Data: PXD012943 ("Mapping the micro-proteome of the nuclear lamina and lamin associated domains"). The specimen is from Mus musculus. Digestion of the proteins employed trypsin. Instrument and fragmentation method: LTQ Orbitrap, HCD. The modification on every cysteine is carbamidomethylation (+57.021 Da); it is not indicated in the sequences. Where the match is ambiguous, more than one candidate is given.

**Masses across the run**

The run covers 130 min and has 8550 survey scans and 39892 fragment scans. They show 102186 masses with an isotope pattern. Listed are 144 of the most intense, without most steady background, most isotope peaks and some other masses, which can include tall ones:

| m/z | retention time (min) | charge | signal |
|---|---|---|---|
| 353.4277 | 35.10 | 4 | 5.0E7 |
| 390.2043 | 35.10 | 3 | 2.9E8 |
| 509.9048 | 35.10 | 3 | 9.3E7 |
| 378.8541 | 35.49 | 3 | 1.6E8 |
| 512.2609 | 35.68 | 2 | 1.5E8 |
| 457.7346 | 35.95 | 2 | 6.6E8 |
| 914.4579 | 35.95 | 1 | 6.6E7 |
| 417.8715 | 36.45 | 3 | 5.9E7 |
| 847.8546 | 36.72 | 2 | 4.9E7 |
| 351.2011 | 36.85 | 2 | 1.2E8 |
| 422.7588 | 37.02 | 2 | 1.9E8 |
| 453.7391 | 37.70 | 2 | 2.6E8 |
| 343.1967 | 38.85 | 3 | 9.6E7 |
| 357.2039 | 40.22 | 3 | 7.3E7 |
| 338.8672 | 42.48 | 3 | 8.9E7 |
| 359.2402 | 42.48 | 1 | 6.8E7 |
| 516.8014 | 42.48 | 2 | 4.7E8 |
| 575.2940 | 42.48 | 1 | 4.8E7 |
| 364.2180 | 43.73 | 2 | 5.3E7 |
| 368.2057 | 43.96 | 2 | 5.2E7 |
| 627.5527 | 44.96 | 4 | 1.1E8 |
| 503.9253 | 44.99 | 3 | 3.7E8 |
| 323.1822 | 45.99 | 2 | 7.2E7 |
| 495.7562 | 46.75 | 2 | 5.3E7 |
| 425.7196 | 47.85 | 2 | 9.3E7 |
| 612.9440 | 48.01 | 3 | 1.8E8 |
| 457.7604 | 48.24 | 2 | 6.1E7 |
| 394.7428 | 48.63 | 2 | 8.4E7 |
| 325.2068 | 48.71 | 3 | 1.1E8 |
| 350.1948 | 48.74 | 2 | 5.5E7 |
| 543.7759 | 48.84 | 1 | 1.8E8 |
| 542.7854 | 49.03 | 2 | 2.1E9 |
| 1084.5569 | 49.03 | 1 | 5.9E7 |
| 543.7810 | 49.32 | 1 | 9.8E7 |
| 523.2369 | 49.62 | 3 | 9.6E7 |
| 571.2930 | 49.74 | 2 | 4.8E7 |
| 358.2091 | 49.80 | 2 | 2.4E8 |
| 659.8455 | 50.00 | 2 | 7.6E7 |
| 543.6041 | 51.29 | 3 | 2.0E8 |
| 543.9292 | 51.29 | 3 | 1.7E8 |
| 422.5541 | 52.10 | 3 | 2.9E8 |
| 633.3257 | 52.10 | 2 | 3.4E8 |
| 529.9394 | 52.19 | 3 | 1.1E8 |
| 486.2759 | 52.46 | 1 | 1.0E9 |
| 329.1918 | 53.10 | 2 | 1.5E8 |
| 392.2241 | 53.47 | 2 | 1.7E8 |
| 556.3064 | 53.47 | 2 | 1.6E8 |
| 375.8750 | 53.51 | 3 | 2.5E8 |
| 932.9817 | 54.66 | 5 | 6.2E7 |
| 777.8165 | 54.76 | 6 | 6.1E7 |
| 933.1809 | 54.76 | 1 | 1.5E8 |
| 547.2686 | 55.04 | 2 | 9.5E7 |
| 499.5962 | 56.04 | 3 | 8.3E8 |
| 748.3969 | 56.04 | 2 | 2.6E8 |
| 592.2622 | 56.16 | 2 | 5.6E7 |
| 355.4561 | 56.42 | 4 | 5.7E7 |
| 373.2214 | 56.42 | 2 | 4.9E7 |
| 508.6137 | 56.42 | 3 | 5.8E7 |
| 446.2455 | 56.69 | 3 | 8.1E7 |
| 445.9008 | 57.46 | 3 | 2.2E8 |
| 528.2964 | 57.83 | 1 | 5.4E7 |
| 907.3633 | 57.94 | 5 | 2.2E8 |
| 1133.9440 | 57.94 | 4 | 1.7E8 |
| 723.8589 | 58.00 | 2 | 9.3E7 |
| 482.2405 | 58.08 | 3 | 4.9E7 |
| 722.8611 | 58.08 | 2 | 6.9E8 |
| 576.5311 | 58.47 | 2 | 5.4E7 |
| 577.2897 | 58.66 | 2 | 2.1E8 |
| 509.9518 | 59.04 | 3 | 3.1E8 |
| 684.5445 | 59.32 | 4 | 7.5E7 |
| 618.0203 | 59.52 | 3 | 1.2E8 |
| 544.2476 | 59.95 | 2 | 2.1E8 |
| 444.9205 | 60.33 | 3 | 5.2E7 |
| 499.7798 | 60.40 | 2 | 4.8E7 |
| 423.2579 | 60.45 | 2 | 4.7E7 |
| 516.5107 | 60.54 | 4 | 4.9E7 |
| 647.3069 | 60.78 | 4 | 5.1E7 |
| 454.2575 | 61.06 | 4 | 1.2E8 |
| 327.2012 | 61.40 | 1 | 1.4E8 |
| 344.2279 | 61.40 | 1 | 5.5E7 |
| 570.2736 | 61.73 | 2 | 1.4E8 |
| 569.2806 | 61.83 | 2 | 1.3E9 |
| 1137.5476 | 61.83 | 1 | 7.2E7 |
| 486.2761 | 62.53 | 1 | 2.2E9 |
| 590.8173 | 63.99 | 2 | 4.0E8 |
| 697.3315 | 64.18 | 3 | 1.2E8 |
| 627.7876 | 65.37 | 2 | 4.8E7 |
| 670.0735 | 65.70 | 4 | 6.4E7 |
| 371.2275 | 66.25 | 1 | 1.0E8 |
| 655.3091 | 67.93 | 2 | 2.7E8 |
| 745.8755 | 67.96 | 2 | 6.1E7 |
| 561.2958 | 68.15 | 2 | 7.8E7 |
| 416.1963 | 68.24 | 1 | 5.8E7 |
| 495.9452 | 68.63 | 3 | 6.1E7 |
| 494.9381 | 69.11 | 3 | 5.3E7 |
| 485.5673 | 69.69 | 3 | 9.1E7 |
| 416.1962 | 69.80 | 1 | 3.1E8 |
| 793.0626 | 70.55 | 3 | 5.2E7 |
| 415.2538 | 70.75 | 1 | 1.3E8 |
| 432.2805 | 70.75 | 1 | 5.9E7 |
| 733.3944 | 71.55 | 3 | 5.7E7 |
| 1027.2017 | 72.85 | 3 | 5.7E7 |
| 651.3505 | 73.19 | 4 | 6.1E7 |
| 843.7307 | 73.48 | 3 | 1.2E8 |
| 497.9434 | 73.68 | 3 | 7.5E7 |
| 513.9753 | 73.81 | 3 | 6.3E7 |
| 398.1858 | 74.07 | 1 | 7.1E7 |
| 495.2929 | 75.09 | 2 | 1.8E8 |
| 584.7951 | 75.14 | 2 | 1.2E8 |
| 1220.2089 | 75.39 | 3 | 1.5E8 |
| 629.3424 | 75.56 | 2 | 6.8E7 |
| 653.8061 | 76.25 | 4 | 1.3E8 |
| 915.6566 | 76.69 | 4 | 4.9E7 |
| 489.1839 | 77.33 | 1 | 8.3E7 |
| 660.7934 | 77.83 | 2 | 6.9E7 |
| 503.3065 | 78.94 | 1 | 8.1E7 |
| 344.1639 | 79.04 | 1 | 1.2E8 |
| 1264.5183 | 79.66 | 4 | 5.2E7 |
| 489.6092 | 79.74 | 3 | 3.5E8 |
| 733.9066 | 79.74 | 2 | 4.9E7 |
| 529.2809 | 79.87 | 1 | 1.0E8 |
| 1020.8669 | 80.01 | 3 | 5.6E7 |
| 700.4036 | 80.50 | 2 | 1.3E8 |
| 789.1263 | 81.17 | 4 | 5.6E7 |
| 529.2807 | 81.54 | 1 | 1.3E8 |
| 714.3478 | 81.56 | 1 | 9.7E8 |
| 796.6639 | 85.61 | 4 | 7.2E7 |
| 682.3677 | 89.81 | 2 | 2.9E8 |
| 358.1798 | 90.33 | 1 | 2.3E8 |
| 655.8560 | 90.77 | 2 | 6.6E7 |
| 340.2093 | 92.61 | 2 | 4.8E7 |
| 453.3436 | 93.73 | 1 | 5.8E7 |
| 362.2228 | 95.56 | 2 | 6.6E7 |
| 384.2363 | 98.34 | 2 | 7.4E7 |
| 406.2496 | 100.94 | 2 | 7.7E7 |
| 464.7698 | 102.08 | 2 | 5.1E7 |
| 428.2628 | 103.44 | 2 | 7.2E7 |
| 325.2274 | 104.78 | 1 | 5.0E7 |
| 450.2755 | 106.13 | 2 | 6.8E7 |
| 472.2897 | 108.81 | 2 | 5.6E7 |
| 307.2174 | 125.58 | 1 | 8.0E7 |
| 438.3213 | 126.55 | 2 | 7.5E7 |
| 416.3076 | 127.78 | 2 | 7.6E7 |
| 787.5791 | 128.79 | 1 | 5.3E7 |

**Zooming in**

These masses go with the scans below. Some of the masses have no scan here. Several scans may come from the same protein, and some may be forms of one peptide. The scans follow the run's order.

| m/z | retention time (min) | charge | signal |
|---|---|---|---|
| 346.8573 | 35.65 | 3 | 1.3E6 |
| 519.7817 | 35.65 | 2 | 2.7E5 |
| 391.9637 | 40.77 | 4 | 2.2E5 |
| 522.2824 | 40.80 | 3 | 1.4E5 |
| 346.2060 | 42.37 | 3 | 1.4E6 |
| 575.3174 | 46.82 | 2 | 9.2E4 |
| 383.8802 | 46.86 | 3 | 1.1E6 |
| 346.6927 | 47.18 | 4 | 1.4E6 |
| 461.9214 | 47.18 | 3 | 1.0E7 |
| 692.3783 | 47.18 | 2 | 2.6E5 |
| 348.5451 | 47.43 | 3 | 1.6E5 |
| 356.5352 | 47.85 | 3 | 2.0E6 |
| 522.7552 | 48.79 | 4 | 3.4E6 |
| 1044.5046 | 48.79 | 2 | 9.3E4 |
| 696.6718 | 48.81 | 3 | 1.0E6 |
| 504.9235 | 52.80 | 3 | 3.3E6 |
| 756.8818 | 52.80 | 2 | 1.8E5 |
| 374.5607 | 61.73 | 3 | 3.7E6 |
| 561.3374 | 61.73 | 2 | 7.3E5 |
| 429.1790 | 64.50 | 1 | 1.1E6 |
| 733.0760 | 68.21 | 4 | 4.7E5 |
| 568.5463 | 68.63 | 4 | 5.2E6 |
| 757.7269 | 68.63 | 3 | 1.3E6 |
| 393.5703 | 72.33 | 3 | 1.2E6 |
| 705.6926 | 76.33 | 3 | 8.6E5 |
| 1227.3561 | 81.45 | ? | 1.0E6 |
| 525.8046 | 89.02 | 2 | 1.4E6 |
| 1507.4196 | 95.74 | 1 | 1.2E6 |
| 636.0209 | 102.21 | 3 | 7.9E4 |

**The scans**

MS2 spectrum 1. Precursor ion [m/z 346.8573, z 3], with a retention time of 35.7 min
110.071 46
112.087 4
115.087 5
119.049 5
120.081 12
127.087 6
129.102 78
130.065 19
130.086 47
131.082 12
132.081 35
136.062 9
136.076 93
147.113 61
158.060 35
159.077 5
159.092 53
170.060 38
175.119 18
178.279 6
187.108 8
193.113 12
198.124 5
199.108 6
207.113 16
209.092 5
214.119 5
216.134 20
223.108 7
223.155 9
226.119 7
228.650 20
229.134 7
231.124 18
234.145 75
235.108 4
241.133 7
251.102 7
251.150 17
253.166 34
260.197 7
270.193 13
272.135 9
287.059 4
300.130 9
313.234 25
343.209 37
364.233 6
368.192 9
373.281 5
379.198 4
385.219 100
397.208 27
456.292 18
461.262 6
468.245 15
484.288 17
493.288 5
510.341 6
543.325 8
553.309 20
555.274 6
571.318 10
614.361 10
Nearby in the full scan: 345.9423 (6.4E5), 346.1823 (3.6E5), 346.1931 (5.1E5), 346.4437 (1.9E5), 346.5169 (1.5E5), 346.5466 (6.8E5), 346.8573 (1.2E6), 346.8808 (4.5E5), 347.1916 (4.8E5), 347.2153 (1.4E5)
Matched peaks: y1 (147.113); y2 (234.145); y3 (397.208); y3++ (199.108); y4 (468.245); y5 (555.274); b2 (270.193); b3 (385.219); b3++ (193.113); b4 (484.288); b5 (571.318); y1-H2O (129.102); y1-NH3 (130.086); y2-H2O (216.134); y3-H2O (379.198); b2-NH3 (253.166); b2-NH3++ (127.087); b3-NH3 (368.192); b5-H2O (553.309); a4 (456.292); a5 (543.325); int. SA-CO (131.082); int. SA (159.077); int. VS (187.108); int. AY-CO (207.113); int. YS-CO (223.108); int. AY (235.108); int. YS (251.102); int. RD (272.135); R-NH3 immonium (112.087); Y immonium (136.076)
Best candidate: LRDVSAYSK (confidence 99%)
From: Plectin (Plec, Q9QXS1)

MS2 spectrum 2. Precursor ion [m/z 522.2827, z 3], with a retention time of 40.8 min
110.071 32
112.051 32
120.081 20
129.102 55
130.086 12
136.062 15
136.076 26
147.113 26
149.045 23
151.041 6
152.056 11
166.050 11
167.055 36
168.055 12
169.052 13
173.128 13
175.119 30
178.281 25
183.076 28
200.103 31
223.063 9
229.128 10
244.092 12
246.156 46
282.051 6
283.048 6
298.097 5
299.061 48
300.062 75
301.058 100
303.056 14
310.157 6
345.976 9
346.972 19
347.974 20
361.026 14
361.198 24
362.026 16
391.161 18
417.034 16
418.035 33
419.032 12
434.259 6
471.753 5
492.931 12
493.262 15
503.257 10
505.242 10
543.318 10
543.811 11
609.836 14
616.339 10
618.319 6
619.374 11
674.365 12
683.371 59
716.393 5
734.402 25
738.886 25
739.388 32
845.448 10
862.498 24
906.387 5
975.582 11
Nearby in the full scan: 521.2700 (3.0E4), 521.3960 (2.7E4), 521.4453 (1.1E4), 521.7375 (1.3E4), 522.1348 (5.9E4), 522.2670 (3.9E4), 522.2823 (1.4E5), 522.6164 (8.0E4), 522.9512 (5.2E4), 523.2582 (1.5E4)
Matched peaks: y1 (147.113); y4 (434.259); y6 (619.374); y7 (734.402); y8 (862.498); y9 (975.582); y11++ (609.836); y12++ (683.371); b2 (200.103); y1-H2O (129.102); y1-NH3 (130.086); y7-H2O (716.393); y10-H2O++ (543.318); y10-NH3++ (543.811); y12-H2O++ (674.365); y13-NH3++ (738.886); b2-NH3 (183.076); int. QFD (391.161); F immonium (120.081); y13-NH3++ 13C (739.388)
Best candidate: AQFDQLKDGKTSVK (confidence 99%)
From: Plectin (Plec, Q9QXS1)

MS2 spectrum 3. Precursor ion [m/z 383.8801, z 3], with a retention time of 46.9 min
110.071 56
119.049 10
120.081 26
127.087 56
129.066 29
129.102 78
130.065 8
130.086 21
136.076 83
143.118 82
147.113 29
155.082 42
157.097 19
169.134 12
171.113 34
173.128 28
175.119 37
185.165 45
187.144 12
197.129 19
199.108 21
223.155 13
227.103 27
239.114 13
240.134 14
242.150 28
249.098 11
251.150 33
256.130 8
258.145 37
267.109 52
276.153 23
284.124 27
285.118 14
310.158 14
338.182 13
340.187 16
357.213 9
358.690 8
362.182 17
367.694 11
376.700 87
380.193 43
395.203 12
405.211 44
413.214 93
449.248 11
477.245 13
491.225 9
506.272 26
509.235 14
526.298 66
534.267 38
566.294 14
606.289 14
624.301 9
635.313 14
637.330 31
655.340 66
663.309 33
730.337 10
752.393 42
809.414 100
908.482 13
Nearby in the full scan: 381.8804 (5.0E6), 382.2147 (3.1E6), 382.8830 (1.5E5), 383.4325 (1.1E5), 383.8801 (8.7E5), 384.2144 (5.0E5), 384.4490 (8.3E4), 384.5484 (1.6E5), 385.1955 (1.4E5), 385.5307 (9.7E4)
Matched peaks: y1 (147.113); y2 (276.153); y3 (413.214); y4 (526.298); y5 (655.340); y6 (752.393); y6++ (376.700); y7 (809.414); y7++ (405.211); y8 (908.482); b2 (129.066); b3 (242.150); y1-H2O (129.102); y1-NH3 (130.086); y2-H2O (258.145); y3-H2O (395.203); y5-H2O (637.330); y6-H2O++ (367.694); int. GP-CO (127.087); int. GL-CO (143.118); int. GP (155.082); int. VG (157.097); int. GL (171.113); int. PE-CO (199.108); int. LH-CO (223.155); int. PE (227.103); int. HE-CO (239.114); int. HE-H2O (249.098); int. LH (251.150); int. HE (267.109); int. GPE (284.124); int. PEL (340.187); int. ELH-H2O (362.182); int. ELH (380.193); int. PELH (477.245); int. ELHE (509.235); int. PELHE (606.289); H immonium (110.071)
Best candidate: AGLVGPELHEK (confidence 99%)
From: Plectin (Plec, Q9QXS1)

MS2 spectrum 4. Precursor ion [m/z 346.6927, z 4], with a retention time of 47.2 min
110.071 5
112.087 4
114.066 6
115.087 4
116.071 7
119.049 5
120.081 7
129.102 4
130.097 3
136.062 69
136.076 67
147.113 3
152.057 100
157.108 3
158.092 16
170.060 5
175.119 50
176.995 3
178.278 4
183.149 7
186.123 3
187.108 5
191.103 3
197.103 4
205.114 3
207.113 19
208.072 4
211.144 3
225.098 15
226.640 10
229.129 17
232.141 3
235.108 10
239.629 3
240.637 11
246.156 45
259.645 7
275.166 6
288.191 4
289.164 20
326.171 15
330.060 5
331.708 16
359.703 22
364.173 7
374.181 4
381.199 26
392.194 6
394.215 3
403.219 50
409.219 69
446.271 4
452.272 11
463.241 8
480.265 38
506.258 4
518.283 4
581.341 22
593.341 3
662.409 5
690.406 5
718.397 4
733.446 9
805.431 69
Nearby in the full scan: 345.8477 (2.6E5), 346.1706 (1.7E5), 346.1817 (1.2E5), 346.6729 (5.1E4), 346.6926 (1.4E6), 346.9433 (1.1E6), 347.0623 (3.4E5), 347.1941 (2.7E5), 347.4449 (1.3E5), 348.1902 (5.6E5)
Matched peaks: y1 (175.119); y2 (246.156); y3 (409.219); y3++ (205.114); b2 (225.098); b3 (381.199); b3++ (191.103); b4 (480.265); b4++ (240.637); b5++ (289.164); b6 (690.406); b7 (805.431); b7++ (403.219); y1-H2O (157.108); y1-NH3 (158.092); y2-NH3 (229.129); y3-NH3 (392.194); b3-NH3 (364.173); b4-NH3 (463.241); b7-H2O++ (394.215); a2 (197.103); a4 (452.272); a6 (662.409); int. PL-CO (183.149); int. AY-CO (207.113); int. PL (211.144); int. AY (235.108); int. PLD (326.171); H immonium (110.071); R-NH3 immonium (112.087); Y immonium (136.076)
Best candidate: SHRVPLDVAYAR (confidence 99%)
From: Plectin (Plec, Q9QXS1)

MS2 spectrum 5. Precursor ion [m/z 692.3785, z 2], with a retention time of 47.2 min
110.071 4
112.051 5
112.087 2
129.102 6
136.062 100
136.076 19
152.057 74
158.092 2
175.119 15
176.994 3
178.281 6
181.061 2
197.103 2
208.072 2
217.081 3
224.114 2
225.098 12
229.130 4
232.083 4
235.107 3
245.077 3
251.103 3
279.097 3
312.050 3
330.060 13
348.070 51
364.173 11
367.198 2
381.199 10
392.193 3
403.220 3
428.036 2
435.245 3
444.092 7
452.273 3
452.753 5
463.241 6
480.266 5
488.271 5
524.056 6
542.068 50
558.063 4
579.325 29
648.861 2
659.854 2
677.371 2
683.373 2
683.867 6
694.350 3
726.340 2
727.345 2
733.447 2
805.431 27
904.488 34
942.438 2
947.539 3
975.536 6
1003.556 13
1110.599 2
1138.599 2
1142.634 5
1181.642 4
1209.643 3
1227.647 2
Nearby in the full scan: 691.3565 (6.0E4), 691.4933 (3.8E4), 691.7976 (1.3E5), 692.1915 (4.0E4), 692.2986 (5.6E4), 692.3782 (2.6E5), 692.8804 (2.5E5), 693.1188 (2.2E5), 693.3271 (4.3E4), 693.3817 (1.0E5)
The same neutral mass as scan 4, in a different charge state and at about the same time. Recurring here: that scan's b2, b3, b4, b7, b7++ and y1.
Matched peaks: y1 (175.119); y5 (579.325); y6 (694.350); y9 (1003.556); y11++ (648.861); b2 (225.098); b3 (381.199); b4 (480.266); b7 (805.431); b7++ (403.220); b8++ (452.753); b9 (975.536); b9++ (488.271); b10 (1138.599); b11 (1209.643); y1-NH3 (158.092); y2-NH3 (229.130); y3-NH3 (392.193); y10-NH3 (1142.634); b3-NH3 (364.173); b4-NH3 (463.241); a2 (197.103); a4 (452.273); a9 (947.539); a10 (1110.599); a11 (1181.642); prec-H2O++ (683.373); prec-NH3++ (683.867); H immonium (110.071); R-NH3 immonium (112.087); Y immonium (136.076)
Best candidate: SHRVPLDVAYAR (confidence 99%)
From: Plectin (Plec, Q9QXS1)

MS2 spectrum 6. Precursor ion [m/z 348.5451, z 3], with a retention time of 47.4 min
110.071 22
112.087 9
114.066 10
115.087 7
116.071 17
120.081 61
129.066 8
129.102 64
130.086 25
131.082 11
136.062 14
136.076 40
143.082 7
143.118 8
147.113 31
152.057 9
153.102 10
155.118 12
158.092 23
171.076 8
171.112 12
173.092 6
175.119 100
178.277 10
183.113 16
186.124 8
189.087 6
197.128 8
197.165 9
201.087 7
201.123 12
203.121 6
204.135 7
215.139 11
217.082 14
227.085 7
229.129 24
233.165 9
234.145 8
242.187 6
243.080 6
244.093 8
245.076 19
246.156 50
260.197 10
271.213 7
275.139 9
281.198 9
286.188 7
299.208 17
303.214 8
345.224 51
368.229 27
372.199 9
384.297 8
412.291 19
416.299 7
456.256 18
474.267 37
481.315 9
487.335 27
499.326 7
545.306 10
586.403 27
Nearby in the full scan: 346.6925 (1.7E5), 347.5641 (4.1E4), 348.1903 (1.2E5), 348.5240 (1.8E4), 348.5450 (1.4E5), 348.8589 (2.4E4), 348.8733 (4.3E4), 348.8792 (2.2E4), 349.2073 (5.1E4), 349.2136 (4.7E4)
Matched peaks: y1 (175.119); y2 (246.156); y3 (345.224); y4 (474.267); y5 (545.306); b2 (186.124); b3 (299.208); b4 (412.291); b5 (499.326); y1-NH3 (158.092); y2-NH3 (229.129); y4-H2O (456.256); b3-H2O (281.198); b5-H2O (481.315); a3 (271.213); a4 (384.297); R-NH3 immonium (112.087)
Best candidate: KGLLSAEVAR (confidence 99%)
From: Plectin (Plec, Q9QXS1)

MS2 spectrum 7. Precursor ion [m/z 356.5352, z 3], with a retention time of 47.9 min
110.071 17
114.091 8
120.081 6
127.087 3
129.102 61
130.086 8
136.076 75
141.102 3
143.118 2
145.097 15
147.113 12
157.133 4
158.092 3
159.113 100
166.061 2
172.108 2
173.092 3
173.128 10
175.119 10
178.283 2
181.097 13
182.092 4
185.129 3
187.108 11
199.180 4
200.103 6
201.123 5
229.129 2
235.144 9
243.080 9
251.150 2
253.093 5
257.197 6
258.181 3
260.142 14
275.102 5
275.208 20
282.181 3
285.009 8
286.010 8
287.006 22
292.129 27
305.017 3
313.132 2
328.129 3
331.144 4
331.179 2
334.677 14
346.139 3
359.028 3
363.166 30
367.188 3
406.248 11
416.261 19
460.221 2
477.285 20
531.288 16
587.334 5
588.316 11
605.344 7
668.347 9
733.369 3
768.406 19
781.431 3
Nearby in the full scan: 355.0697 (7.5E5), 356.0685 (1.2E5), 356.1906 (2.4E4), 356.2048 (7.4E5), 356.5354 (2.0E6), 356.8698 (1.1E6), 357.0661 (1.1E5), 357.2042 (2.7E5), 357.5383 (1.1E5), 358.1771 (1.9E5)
Matched peaks: y1 (147.113); y2 (275.208); y3 (406.248); y4 (477.285); y5 (605.344); y6 (768.406); b2 (201.123); y1-H2O (129.102); y1-NH3 (130.086); y2-H2O (257.197); y2-NH3 (258.181); y5-NH3 (588.316); b3-H2O (282.181); a2 (173.128); int. QAM (331.144); int. AMK (331.179); int. YQA (363.166); Y immonium (136.076)
Best candidate: LSVYQAMKK (confidence 99%)
From: Plectin (Plec, Q9QXS1)
Further peaks fit a co-eluting peptide: TALIHDGLAR, 3+, precursor 356.21. Ions: b2 (173.092); y1 (175.119); y4 (416.261); y5 (531.288); y6 (668.347); y7 (781.431)

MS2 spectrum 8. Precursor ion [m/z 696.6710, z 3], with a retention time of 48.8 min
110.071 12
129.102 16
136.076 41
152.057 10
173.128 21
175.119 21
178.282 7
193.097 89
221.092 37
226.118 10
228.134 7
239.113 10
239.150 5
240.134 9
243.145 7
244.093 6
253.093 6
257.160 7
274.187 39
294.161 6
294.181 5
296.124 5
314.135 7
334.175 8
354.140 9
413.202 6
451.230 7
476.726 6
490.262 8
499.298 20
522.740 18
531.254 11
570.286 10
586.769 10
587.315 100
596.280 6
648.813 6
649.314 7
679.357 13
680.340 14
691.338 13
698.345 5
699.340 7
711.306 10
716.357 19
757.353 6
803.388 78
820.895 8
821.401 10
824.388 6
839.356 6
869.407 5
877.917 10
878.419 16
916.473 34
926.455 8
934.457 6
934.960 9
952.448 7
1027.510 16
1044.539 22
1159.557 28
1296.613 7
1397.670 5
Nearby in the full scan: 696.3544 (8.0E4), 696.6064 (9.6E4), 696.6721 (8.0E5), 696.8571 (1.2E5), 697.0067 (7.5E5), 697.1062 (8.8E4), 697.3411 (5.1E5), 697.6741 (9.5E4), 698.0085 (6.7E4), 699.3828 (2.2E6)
Matched peaks: y1 (175.119); y2 (274.187); y4 (490.262); y5 (587.315); y5++ (294.161); y6 (716.357); y7 (803.388); y8 (916.473); y9 (1044.539); y10 (1159.557); y11 (1296.613); y11++ (648.813); y12 (1397.670); y12++ (699.340); y14++ (820.895); y15++ (877.917); y16++ (934.457); b2 (221.092); b3 (334.175); b6 (691.338); b9++ (522.740); b10++ (586.769); y2-NH3 (257.160); y5-NH3 (570.286); y6-H2O (698.345); y9-NH3 (1027.510); y15-NH3++ (869.407); a2 (193.097); int. LN (228.134); int. TH (239.113); int. NK (243.145); int. DQ (244.093); int. HD (253.093); int. SEP-H2O (296.124); int. SEP (314.135); int. DTH (354.140); int. PSEV (413.202); H immonium (110.071); Y immonium (136.076); y11++ 13C (649.314); y14++ 13C (821.401); y15++ 13C (878.419); y16++ 13C (934.960)
Best candidate: GYLNKDTHDQLSEPSEVR (confidence 99%)
From: Plectin (Plec, Q9QXS1)

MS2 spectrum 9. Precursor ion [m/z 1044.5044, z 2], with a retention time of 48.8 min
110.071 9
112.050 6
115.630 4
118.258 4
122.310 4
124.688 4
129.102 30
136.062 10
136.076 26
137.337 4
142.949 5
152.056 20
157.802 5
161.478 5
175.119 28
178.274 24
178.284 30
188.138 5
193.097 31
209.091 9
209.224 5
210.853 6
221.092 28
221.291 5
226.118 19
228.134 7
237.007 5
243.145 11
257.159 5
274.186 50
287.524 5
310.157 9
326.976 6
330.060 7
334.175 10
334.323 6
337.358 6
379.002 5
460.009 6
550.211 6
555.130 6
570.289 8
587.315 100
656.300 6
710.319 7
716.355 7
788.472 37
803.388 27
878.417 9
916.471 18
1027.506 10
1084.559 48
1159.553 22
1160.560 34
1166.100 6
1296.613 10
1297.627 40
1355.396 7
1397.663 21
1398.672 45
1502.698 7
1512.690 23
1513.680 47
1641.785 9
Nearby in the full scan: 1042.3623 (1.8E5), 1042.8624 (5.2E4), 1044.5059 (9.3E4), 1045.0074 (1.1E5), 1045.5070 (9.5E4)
The same neutral mass as scan 8, in a different charge state and at about the same time. The peaks in common include that scan's y2, y5, y6, y7, y8, y10, y11 and y12.
Matched peaks: y1 (175.119); y2 (274.186); y5 (587.315); y6 (716.355); y7 (803.388); y8 (916.471); y10 (1159.553); y11 (1296.613); y12 (1397.663); y13 (1512.690); b2 (221.092); b3 (334.175); y2-NH3 (257.159); y5-NH3 (570.289); y9-NH3 (1027.506); a2 (193.097); int. LN (228.134); int. NK (243.145); H immonium (110.071); Y immonium (136.076)
Best candidate: GYLNKDTHDQLSEPSEVR (confidence 99%)
From: Plectin (Plec, Q9QXS1)

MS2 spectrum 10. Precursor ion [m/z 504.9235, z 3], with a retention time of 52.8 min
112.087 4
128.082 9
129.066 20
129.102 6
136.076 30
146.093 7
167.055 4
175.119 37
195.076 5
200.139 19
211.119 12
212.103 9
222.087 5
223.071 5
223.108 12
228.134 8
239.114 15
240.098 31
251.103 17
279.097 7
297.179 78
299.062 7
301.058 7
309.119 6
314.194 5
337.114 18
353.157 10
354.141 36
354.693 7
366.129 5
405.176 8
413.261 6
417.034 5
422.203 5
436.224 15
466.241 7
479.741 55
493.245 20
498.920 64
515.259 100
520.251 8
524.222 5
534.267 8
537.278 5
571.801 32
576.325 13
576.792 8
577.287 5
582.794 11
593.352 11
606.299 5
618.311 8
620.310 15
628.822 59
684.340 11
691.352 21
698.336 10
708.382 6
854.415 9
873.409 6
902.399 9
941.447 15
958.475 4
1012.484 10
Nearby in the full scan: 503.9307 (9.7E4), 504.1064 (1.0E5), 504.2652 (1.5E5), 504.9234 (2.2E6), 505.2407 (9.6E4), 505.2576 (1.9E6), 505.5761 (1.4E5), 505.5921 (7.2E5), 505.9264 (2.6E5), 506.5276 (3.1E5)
Matched peaks: y1 (175.119); y4 (593.352); y4++ (297.179); y5 (708.382); y5++ (354.693); y6++ (436.224); y7 (958.475); y7++ (479.741); y8++ (515.259); y9++ (571.801); y10++ (628.822); y2-NH3 (314.194); y3-NH3 (413.261); y4-NH3 (576.325); y5-NH3 (691.352); y6-NH3 (854.415); y7-NH3 (941.447); y8-NH3 (1012.484); y10-NH3++ (620.310); y11-NH3++ (684.340); b2-H2O (239.114); b2-NH3 (240.098); b3-H2O (353.157); b3-NH3 (354.141); b4-H2O (466.241); b5-H2O (537.278); b8-H2O (902.399); prec-H2O+++ (498.920); int. NL-CO (200.139); int. SY-CO (223.108); int. NL (228.134); int. SY (251.103); int. YD (279.097); int. SYD (366.129); int. DYVR (534.267); R-NH3 immonium (112.087); Y immonium (136.076)
Best candidate: QQNLASYDYVRR (confidence 99%)
From: Plectin (Plec, Q9QXS1)

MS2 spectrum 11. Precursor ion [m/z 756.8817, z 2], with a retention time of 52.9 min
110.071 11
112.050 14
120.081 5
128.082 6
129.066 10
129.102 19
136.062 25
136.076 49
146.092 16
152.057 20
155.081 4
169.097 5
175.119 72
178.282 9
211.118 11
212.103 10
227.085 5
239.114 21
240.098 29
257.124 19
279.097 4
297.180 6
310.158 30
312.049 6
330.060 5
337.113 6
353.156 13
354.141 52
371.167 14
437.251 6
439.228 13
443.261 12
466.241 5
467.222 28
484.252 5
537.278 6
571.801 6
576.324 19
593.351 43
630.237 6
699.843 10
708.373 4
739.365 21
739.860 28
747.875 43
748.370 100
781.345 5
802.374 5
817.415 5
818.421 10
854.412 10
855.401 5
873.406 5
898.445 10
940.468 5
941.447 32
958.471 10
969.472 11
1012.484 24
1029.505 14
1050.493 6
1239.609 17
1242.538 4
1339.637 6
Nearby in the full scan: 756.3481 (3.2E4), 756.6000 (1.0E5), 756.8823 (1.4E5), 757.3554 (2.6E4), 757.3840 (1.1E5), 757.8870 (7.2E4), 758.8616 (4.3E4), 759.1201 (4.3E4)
The same neutral mass as scan 10, at another charge and at about the same time. The peaks in common include scan 10's y1, y4, y5, y7 and y9++.
Matched peaks: y1 (175.119); y4 (593.351); y5 (708.373); y7 (958.471); y8 (1029.505); y9++ (571.801); b2 (257.124); b3 (371.167); b4 (484.252); y4-NH3 (576.324); y6-NH3 (854.412); y7-H2O (940.468); y7-NH3 (941.447); y8-NH3 (1012.484); y10-NH3 (1239.609); b2-H2O (239.114); b2-NH3 (240.098); b3-H2O (353.156); b3-NH3 (354.141); b4-H2O (466.241); b4-NH3 (467.222); b5-H2O (537.278); prec-H2O++ (747.875); prec-NH3++ (748.370); int. YD (279.097); Y immonium (136.076)
Best candidate: QQNLASYDYVRR (confidence 99%)
From: Plectin (Plec, Q9QXS1)

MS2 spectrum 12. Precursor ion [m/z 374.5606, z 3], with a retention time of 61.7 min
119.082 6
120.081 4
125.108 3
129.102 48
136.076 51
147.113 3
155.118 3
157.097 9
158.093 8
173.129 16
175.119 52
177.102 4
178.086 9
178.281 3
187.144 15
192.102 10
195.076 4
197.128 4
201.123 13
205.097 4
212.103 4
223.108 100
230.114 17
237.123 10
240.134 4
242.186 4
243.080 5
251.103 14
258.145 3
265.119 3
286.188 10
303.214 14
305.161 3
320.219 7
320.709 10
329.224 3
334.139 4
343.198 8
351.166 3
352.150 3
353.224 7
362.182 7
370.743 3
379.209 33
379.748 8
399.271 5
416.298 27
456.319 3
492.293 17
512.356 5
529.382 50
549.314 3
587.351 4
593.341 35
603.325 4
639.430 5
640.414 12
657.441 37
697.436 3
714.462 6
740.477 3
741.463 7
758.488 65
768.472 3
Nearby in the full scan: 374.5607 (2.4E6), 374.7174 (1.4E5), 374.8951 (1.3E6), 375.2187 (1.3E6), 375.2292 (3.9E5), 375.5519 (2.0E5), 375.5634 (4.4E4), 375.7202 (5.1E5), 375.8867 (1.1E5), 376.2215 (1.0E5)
Matched peaks: y1 (175.119); y2 (303.214); y3 (416.298); y4 (529.382); y5 (657.441); y5++ (329.224); y6 (758.488); y6++ (379.748); b2 (201.123); y1-NH3 (158.093); y2-NH3 (286.188); y3-NH3 (399.271); y4-NH3 (512.356); y5-NH3 (640.414); y5-NH3++ (320.709); y6-H2O (740.477); y6-NH3 (741.463); y6-H2O++ (370.743); a2 (173.129); int. TQ-H2O (212.103); int. SY-CO (223.108); int. TQ (230.114); int. YT-CO (237.123); int. LK (242.186); int. SY (251.103); int. YT (265.119); int. SYT-H2O (334.139); int. TQL (343.198); int. SYT (352.150); Y immonium (136.076)
Best candidate: LSYTQLLKR (confidence 99%)
From: Plectin (Plec, Q9QXS1)
Further peaks fit a co-eluting peptide: GVTLGFR, 2+, precursor 375.22. Ions: b2 (157.097); b3 (258.145); y3 (379.209); y4 (492.293); y5 (593.341)

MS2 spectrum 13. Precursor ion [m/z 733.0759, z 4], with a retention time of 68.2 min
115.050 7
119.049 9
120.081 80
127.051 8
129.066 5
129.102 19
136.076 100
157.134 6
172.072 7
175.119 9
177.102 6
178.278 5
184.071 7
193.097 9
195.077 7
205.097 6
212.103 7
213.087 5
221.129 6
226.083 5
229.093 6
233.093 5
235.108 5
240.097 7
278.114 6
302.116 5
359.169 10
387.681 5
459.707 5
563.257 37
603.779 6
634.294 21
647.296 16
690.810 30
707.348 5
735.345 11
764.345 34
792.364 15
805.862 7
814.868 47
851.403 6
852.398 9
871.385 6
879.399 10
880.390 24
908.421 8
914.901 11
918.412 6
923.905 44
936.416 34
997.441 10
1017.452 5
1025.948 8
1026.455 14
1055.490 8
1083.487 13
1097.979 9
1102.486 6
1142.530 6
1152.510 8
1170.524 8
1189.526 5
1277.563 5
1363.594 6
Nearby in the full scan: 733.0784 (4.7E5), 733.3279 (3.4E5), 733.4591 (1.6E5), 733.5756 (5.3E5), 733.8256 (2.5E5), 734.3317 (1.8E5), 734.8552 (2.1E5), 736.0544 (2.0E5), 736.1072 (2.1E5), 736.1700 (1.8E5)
Matched peaks: y1 (175.119); y11++ (603.779); y12++ (647.296); y13++ (690.810); y14++ (764.345); y15++ (814.868); y16++ (880.390); y17++ (923.905); y18++ (997.441); y19++ (1025.948); y21++ (1097.979); b5 (563.257); b6 (634.294); b7 (735.345); b8 (792.364); b9 (879.399); b10 (936.416); b11 (1083.487); b12 (1170.524); y8-NH3 (852.398); y10-NH3 (1102.486); y11-NH3 (1189.526); y13-NH3 (1363.594); y15-H2O++ (805.862); y16-H2O++ (871.385); y17-H2O++ (914.901); b7-H2O++ (359.169); b8-H2O++ (387.681); b10-H2O (918.412); b10-H2O++ (459.707); b12-H2O (1152.510); a7 (707.348); a9 (851.403); a10 (908.421); a11 (1055.490); a12 (1142.530); int. GF-CO (177.102); int. GF (205.097); int. MT (233.093); int. SF (235.108); int. GYG (278.114); F immonium (120.081); Y immonium (136.076); y19++ 13C (1026.455)
Best candidate: RGSFDATGSGFSMTFSSSSYSSSGYGRR (confidence 99%)
From: Plectin (Plec, Q9QXS1)

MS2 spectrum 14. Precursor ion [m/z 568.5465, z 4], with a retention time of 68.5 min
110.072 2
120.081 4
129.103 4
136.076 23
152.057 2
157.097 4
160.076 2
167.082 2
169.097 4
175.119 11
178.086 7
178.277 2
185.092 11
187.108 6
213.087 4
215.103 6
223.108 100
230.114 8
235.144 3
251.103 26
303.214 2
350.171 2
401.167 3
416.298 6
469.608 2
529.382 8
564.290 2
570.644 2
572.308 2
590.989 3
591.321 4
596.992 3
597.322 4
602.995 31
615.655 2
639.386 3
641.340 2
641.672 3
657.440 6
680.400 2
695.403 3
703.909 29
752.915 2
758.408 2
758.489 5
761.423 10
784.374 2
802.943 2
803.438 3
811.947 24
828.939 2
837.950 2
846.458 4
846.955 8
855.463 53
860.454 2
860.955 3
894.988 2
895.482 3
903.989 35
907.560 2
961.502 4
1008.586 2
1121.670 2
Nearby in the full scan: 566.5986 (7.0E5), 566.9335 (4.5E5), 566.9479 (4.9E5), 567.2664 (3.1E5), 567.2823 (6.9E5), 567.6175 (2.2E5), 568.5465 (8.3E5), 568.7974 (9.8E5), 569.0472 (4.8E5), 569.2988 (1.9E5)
Relative to scan 12, the neutral mass is about 1149.50 Da heavier. The peaks in common include that scan's y1, y2, y3, y4, y5 and y6. Shifted by that mass, divided by the ion's charge: scan 12's y5++ to 903.989 (y15++ here).
Matched peaks: y1 (175.119); y2 (303.214); y3 (416.298); y4 (529.382); y5 (657.440); y6 (758.489); y8 (1008.586); y9 (1121.670); y10++ (639.386); y11++ (703.909); y11+++ (469.608); y12++ (761.423); y13++ (811.947); y14++ (855.463); y14+++ (570.644); y15++ (903.989); y15+++ (602.995); y16++ (961.502); y16+++ (641.340); b2 (251.103); b3 (350.171); y11-NH3++ (695.403); y12-NH3++ (752.915); y13-H2O++ (802.943); y13-NH3++ (803.438); y14-H2O++ (846.458); y14-NH3++ (846.955); y15-H2O++ (894.988); y15-NH3++ (895.482); a2 (223.108); prec-NH3++++ (564.290); int. PS-CO (157.097); int. PS-H2O (167.082); int. PS (185.092); int. VD-CO (187.108); int. DP (213.087); int. VD (215.103); int. TQ (230.114); int. DPST (401.167); Y immonium (136.076); y16+++ 13C (641.672)
Best candidate: SYVDPSTDERLSYTQLLKR (confidence 99%)
From: Plectin (Plec, Q9QXS1)

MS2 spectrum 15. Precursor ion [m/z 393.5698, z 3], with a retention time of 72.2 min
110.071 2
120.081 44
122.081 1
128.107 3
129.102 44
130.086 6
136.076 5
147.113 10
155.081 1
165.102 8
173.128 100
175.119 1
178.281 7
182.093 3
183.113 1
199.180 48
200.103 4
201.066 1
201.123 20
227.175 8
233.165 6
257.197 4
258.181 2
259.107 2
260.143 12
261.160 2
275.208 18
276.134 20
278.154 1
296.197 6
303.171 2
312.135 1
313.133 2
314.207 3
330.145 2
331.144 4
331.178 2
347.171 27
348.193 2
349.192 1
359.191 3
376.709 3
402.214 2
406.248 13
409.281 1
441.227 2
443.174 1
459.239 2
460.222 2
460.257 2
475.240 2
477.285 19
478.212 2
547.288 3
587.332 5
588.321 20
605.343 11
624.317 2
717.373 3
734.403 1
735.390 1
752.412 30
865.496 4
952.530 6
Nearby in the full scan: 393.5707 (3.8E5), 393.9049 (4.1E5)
Matched peaks: y1 (147.113); y2 (275.208); y3 (406.248); y4 (477.285); y5 (605.343); y6 (752.412); y6++ (376.709); y7 (865.496); y8 (952.530); b2 (227.175); b3 (314.207); y1-H2O (129.102); y1-NH3 (130.086); y2-H2O (257.197); y2-NH3 (258.181); y4-NH3 (460.257); y5-NH3 (588.321); y6-NH3 (735.390); b3-H2O (296.197); b4-H2O (409.281); a2 (199.180); int. IS-CO (173.128); int. IS-H2O (183.113); int. QA (200.103); int. IS (201.123); int. LF-CO (233.165); int. MK (260.143); int. LF (261.160); int. FQ (276.134); int. QAM (331.144); int. AMK (331.178); int. FQA (347.171); int. SLF (348.193); int. QAMK (459.239); int. FQAM (478.212); F immonium (120.081)
Best candidate: LISLFQAMKK (confidence 99%)
From: Plectin (Plec, Q9QXS1)

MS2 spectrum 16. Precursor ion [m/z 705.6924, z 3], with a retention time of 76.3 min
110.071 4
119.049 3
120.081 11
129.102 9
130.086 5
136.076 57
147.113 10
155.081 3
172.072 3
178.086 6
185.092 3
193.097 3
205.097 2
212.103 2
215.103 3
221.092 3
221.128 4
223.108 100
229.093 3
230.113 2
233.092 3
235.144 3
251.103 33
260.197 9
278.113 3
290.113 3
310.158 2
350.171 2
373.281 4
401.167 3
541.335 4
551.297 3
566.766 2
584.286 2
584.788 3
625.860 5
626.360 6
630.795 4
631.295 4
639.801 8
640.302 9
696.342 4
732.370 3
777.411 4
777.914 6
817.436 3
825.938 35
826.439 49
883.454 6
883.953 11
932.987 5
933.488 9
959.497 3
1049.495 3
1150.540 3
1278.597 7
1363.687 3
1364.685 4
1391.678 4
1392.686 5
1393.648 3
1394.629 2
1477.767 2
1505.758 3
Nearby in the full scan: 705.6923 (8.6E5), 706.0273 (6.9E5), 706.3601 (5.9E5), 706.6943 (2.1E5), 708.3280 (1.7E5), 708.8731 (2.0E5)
Compared with scan 14, the neutral mass is about 156.10 Da lighter. The peaks in common include scan 14's b2 and b3. Shifted by that mass, divided by the ion's charge: scan 14's y2 to 147.113 (y1 here), y3 to 260.197 (y2 here), y4 to 373.281 (y3 here), y11++ to 625.860 (y10++ here), y14++ to 777.411 (y13++ here).
Matched peaks: y1 (147.113); y2 (260.197); y3 (373.281); y10++ (625.860); y13++ (777.411); y14++ (825.938); y15++ (883.454); y16++ (932.987); b2 (251.103); b3 (350.171); y1-H2O (129.102); y1-NH3 (130.086); b2-H2O (233.092); a2 (223.108); int. PS (185.092); int. TQ-H2O (212.103); int. VD (215.103); int. TQ (230.113); int. DPST (401.167); Y immonium (136.076); y10++ 13C (626.360); y13++ 13C (777.914); y14++ 13C (826.439); y15++ 13C (883.953); y16++ 13C (933.488)
Best candidate: SYVDPSTDERLSYTQLLK (confidence 90%)
From: Plectin (Plec, Q9QXS1)

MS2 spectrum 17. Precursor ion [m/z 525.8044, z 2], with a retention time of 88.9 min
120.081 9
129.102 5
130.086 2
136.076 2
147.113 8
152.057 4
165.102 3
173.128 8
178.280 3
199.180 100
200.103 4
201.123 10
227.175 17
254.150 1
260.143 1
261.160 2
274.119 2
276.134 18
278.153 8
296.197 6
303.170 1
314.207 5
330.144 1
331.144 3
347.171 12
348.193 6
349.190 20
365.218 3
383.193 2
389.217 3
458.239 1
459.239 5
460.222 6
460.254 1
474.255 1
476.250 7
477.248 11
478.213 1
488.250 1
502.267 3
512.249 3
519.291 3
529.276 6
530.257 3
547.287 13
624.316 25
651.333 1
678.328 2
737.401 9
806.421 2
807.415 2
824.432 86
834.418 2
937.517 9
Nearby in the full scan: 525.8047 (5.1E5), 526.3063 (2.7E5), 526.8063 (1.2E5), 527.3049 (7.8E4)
Compared with scan 15, this peptide measures about 128.09 Da lighter. The peaks in common include scan 15's b2, b3 and y1. Shifted by that mass: scan 15's y3 to 278.153 (y2 here), y4 to 349.190 (y3 here), y5 to 477.248 (y4 here), y6 to 624.316 (y5 here), y7 to 737.401 (y6 here).
Matched peaks: y1 (147.113); y2 (278.153); y3 (349.190); y4 (477.248); y5 (624.316); y6 (737.401); y7 (824.432); y8 (937.517); b2 (227.175); b3 (314.207); y1-H2O (129.102); y1-NH3 (130.086); y2-H2O (260.143); y4-H2O (459.239); y4-NH3 (460.222); y7-H2O (806.421); y8-H2O++ (460.254); b3-H2O (296.197); a2 (199.180); int. IS-CO (173.128); int. QA (200.103); int. IS (201.123); int. LF (261.160); int. FQ (276.134); int. QAM (331.144); int. FQA (347.171); int. SLF (348.193); int. LFQ (389.217); int. SLFQ (476.250); int. FQAM (478.213); F immonium (120.081)
Best candidate: LISLFQAMK (confidence 99%)
From: Plectin (Plec, Q9QXS1)

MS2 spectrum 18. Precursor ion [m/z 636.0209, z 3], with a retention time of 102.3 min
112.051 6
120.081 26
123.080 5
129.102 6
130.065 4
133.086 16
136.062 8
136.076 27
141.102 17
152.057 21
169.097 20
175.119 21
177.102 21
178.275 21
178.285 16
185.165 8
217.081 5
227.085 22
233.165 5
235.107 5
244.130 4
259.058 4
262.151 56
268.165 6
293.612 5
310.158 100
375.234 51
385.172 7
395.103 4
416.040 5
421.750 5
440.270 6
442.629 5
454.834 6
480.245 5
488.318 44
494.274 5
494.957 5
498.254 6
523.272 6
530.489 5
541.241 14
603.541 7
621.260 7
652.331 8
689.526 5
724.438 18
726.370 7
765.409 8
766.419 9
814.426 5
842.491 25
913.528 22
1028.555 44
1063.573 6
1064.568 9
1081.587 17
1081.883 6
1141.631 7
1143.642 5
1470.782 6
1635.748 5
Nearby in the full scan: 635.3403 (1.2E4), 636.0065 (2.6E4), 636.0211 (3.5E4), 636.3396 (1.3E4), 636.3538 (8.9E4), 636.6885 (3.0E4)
Matched peaks: y1 (175.119); y2 (262.151); y3 (375.234); y4 (488.318); y5 (842.491); y5++ (421.750); y6 (913.528); y7 (1028.555); y8 (1141.631); b2 (169.097); b3 (268.165); b7 (652.331); b8 (765.409); b11 (1064.568); b13++ (766.419); a2 (141.102); int. SE (217.081); int. PASE (385.172); int. PASEL (498.254); int. DAK(+226.08) (541.241)
Best candidate: APVPASELLDAK(+226.08)ILSR (confidence 90%)
From: Plectin (Plec, Q9QXS1)

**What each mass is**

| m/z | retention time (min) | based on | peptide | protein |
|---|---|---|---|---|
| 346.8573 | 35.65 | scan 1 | LRDVSAYSK | Plec |
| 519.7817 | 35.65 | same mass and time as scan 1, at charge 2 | LRDVSAYSK | Plec |
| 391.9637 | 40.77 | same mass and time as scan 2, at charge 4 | AQFDQLKDGKTSVK | Plec |
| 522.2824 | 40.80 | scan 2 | AQFDQLKDGKTSVK | Plec |
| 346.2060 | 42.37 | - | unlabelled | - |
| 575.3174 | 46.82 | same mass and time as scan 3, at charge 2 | AGLVGPELHEK | Plec |
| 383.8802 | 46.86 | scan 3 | AGLVGPELHEK | Plec |
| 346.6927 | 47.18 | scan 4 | SHRVPLDVAYAR | Plec |
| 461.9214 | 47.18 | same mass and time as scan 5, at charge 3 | SHRVPLDVAYAR | Plec |
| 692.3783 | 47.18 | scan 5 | SHRVPLDVAYAR | Plec |
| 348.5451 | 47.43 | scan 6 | KGLLSAEVAR | Plec |
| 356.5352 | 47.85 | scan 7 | LSVYQAMKK | Plec |
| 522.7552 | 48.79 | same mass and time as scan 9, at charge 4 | GYLNKDTHDQLSEPSEVR | Plec |
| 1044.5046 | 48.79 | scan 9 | GYLNKDTHDQLSEPSEVR | Plec |
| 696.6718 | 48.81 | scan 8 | GYLNKDTHDQLSEPSEVR | Plec |
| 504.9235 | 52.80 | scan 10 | QQNLASYDYVRR | Plec |
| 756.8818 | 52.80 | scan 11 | QQNLASYDYVRR | Plec |
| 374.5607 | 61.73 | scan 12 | LSYTQLLKR | Plec |
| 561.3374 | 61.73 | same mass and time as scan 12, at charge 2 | LSYTQLLKR | Plec |
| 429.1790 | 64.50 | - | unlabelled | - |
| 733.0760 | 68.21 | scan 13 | RGSFDATGSGFSMTFSSSSYSSSGYGRR | Plec |
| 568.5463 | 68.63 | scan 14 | SYVDPSTDERLSYTQLLKR | Plec |
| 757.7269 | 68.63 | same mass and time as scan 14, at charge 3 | SYVDPSTDERLSYTQLLKR | Plec |
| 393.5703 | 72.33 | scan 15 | LISLFQAMKK | Plec |
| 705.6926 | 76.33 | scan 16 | SYVDPSTDERLSYTQLLK | Plec |
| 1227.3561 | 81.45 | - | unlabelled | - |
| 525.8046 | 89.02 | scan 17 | LISLFQAMK | Plec |
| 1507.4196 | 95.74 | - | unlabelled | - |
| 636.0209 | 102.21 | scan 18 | APVPASELLDAK(+226.08)ILSR | Plec |

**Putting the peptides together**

- Scans 1, 2, 3, 4, 5, 6, 7, 8, 9, 10, 11, 12, 13, 14, 15, 16, 17 and 18: 15 peptides of Plectin (Plec, Q9QXS1). These scans cover residues 3228-3238, 3293-3304, 3454-3483, 3778-3789, 3856-3865, 3971-4007, 4091-4099, 4166-4175, 4569-4577 and 4647-4674 of its 4691 residues.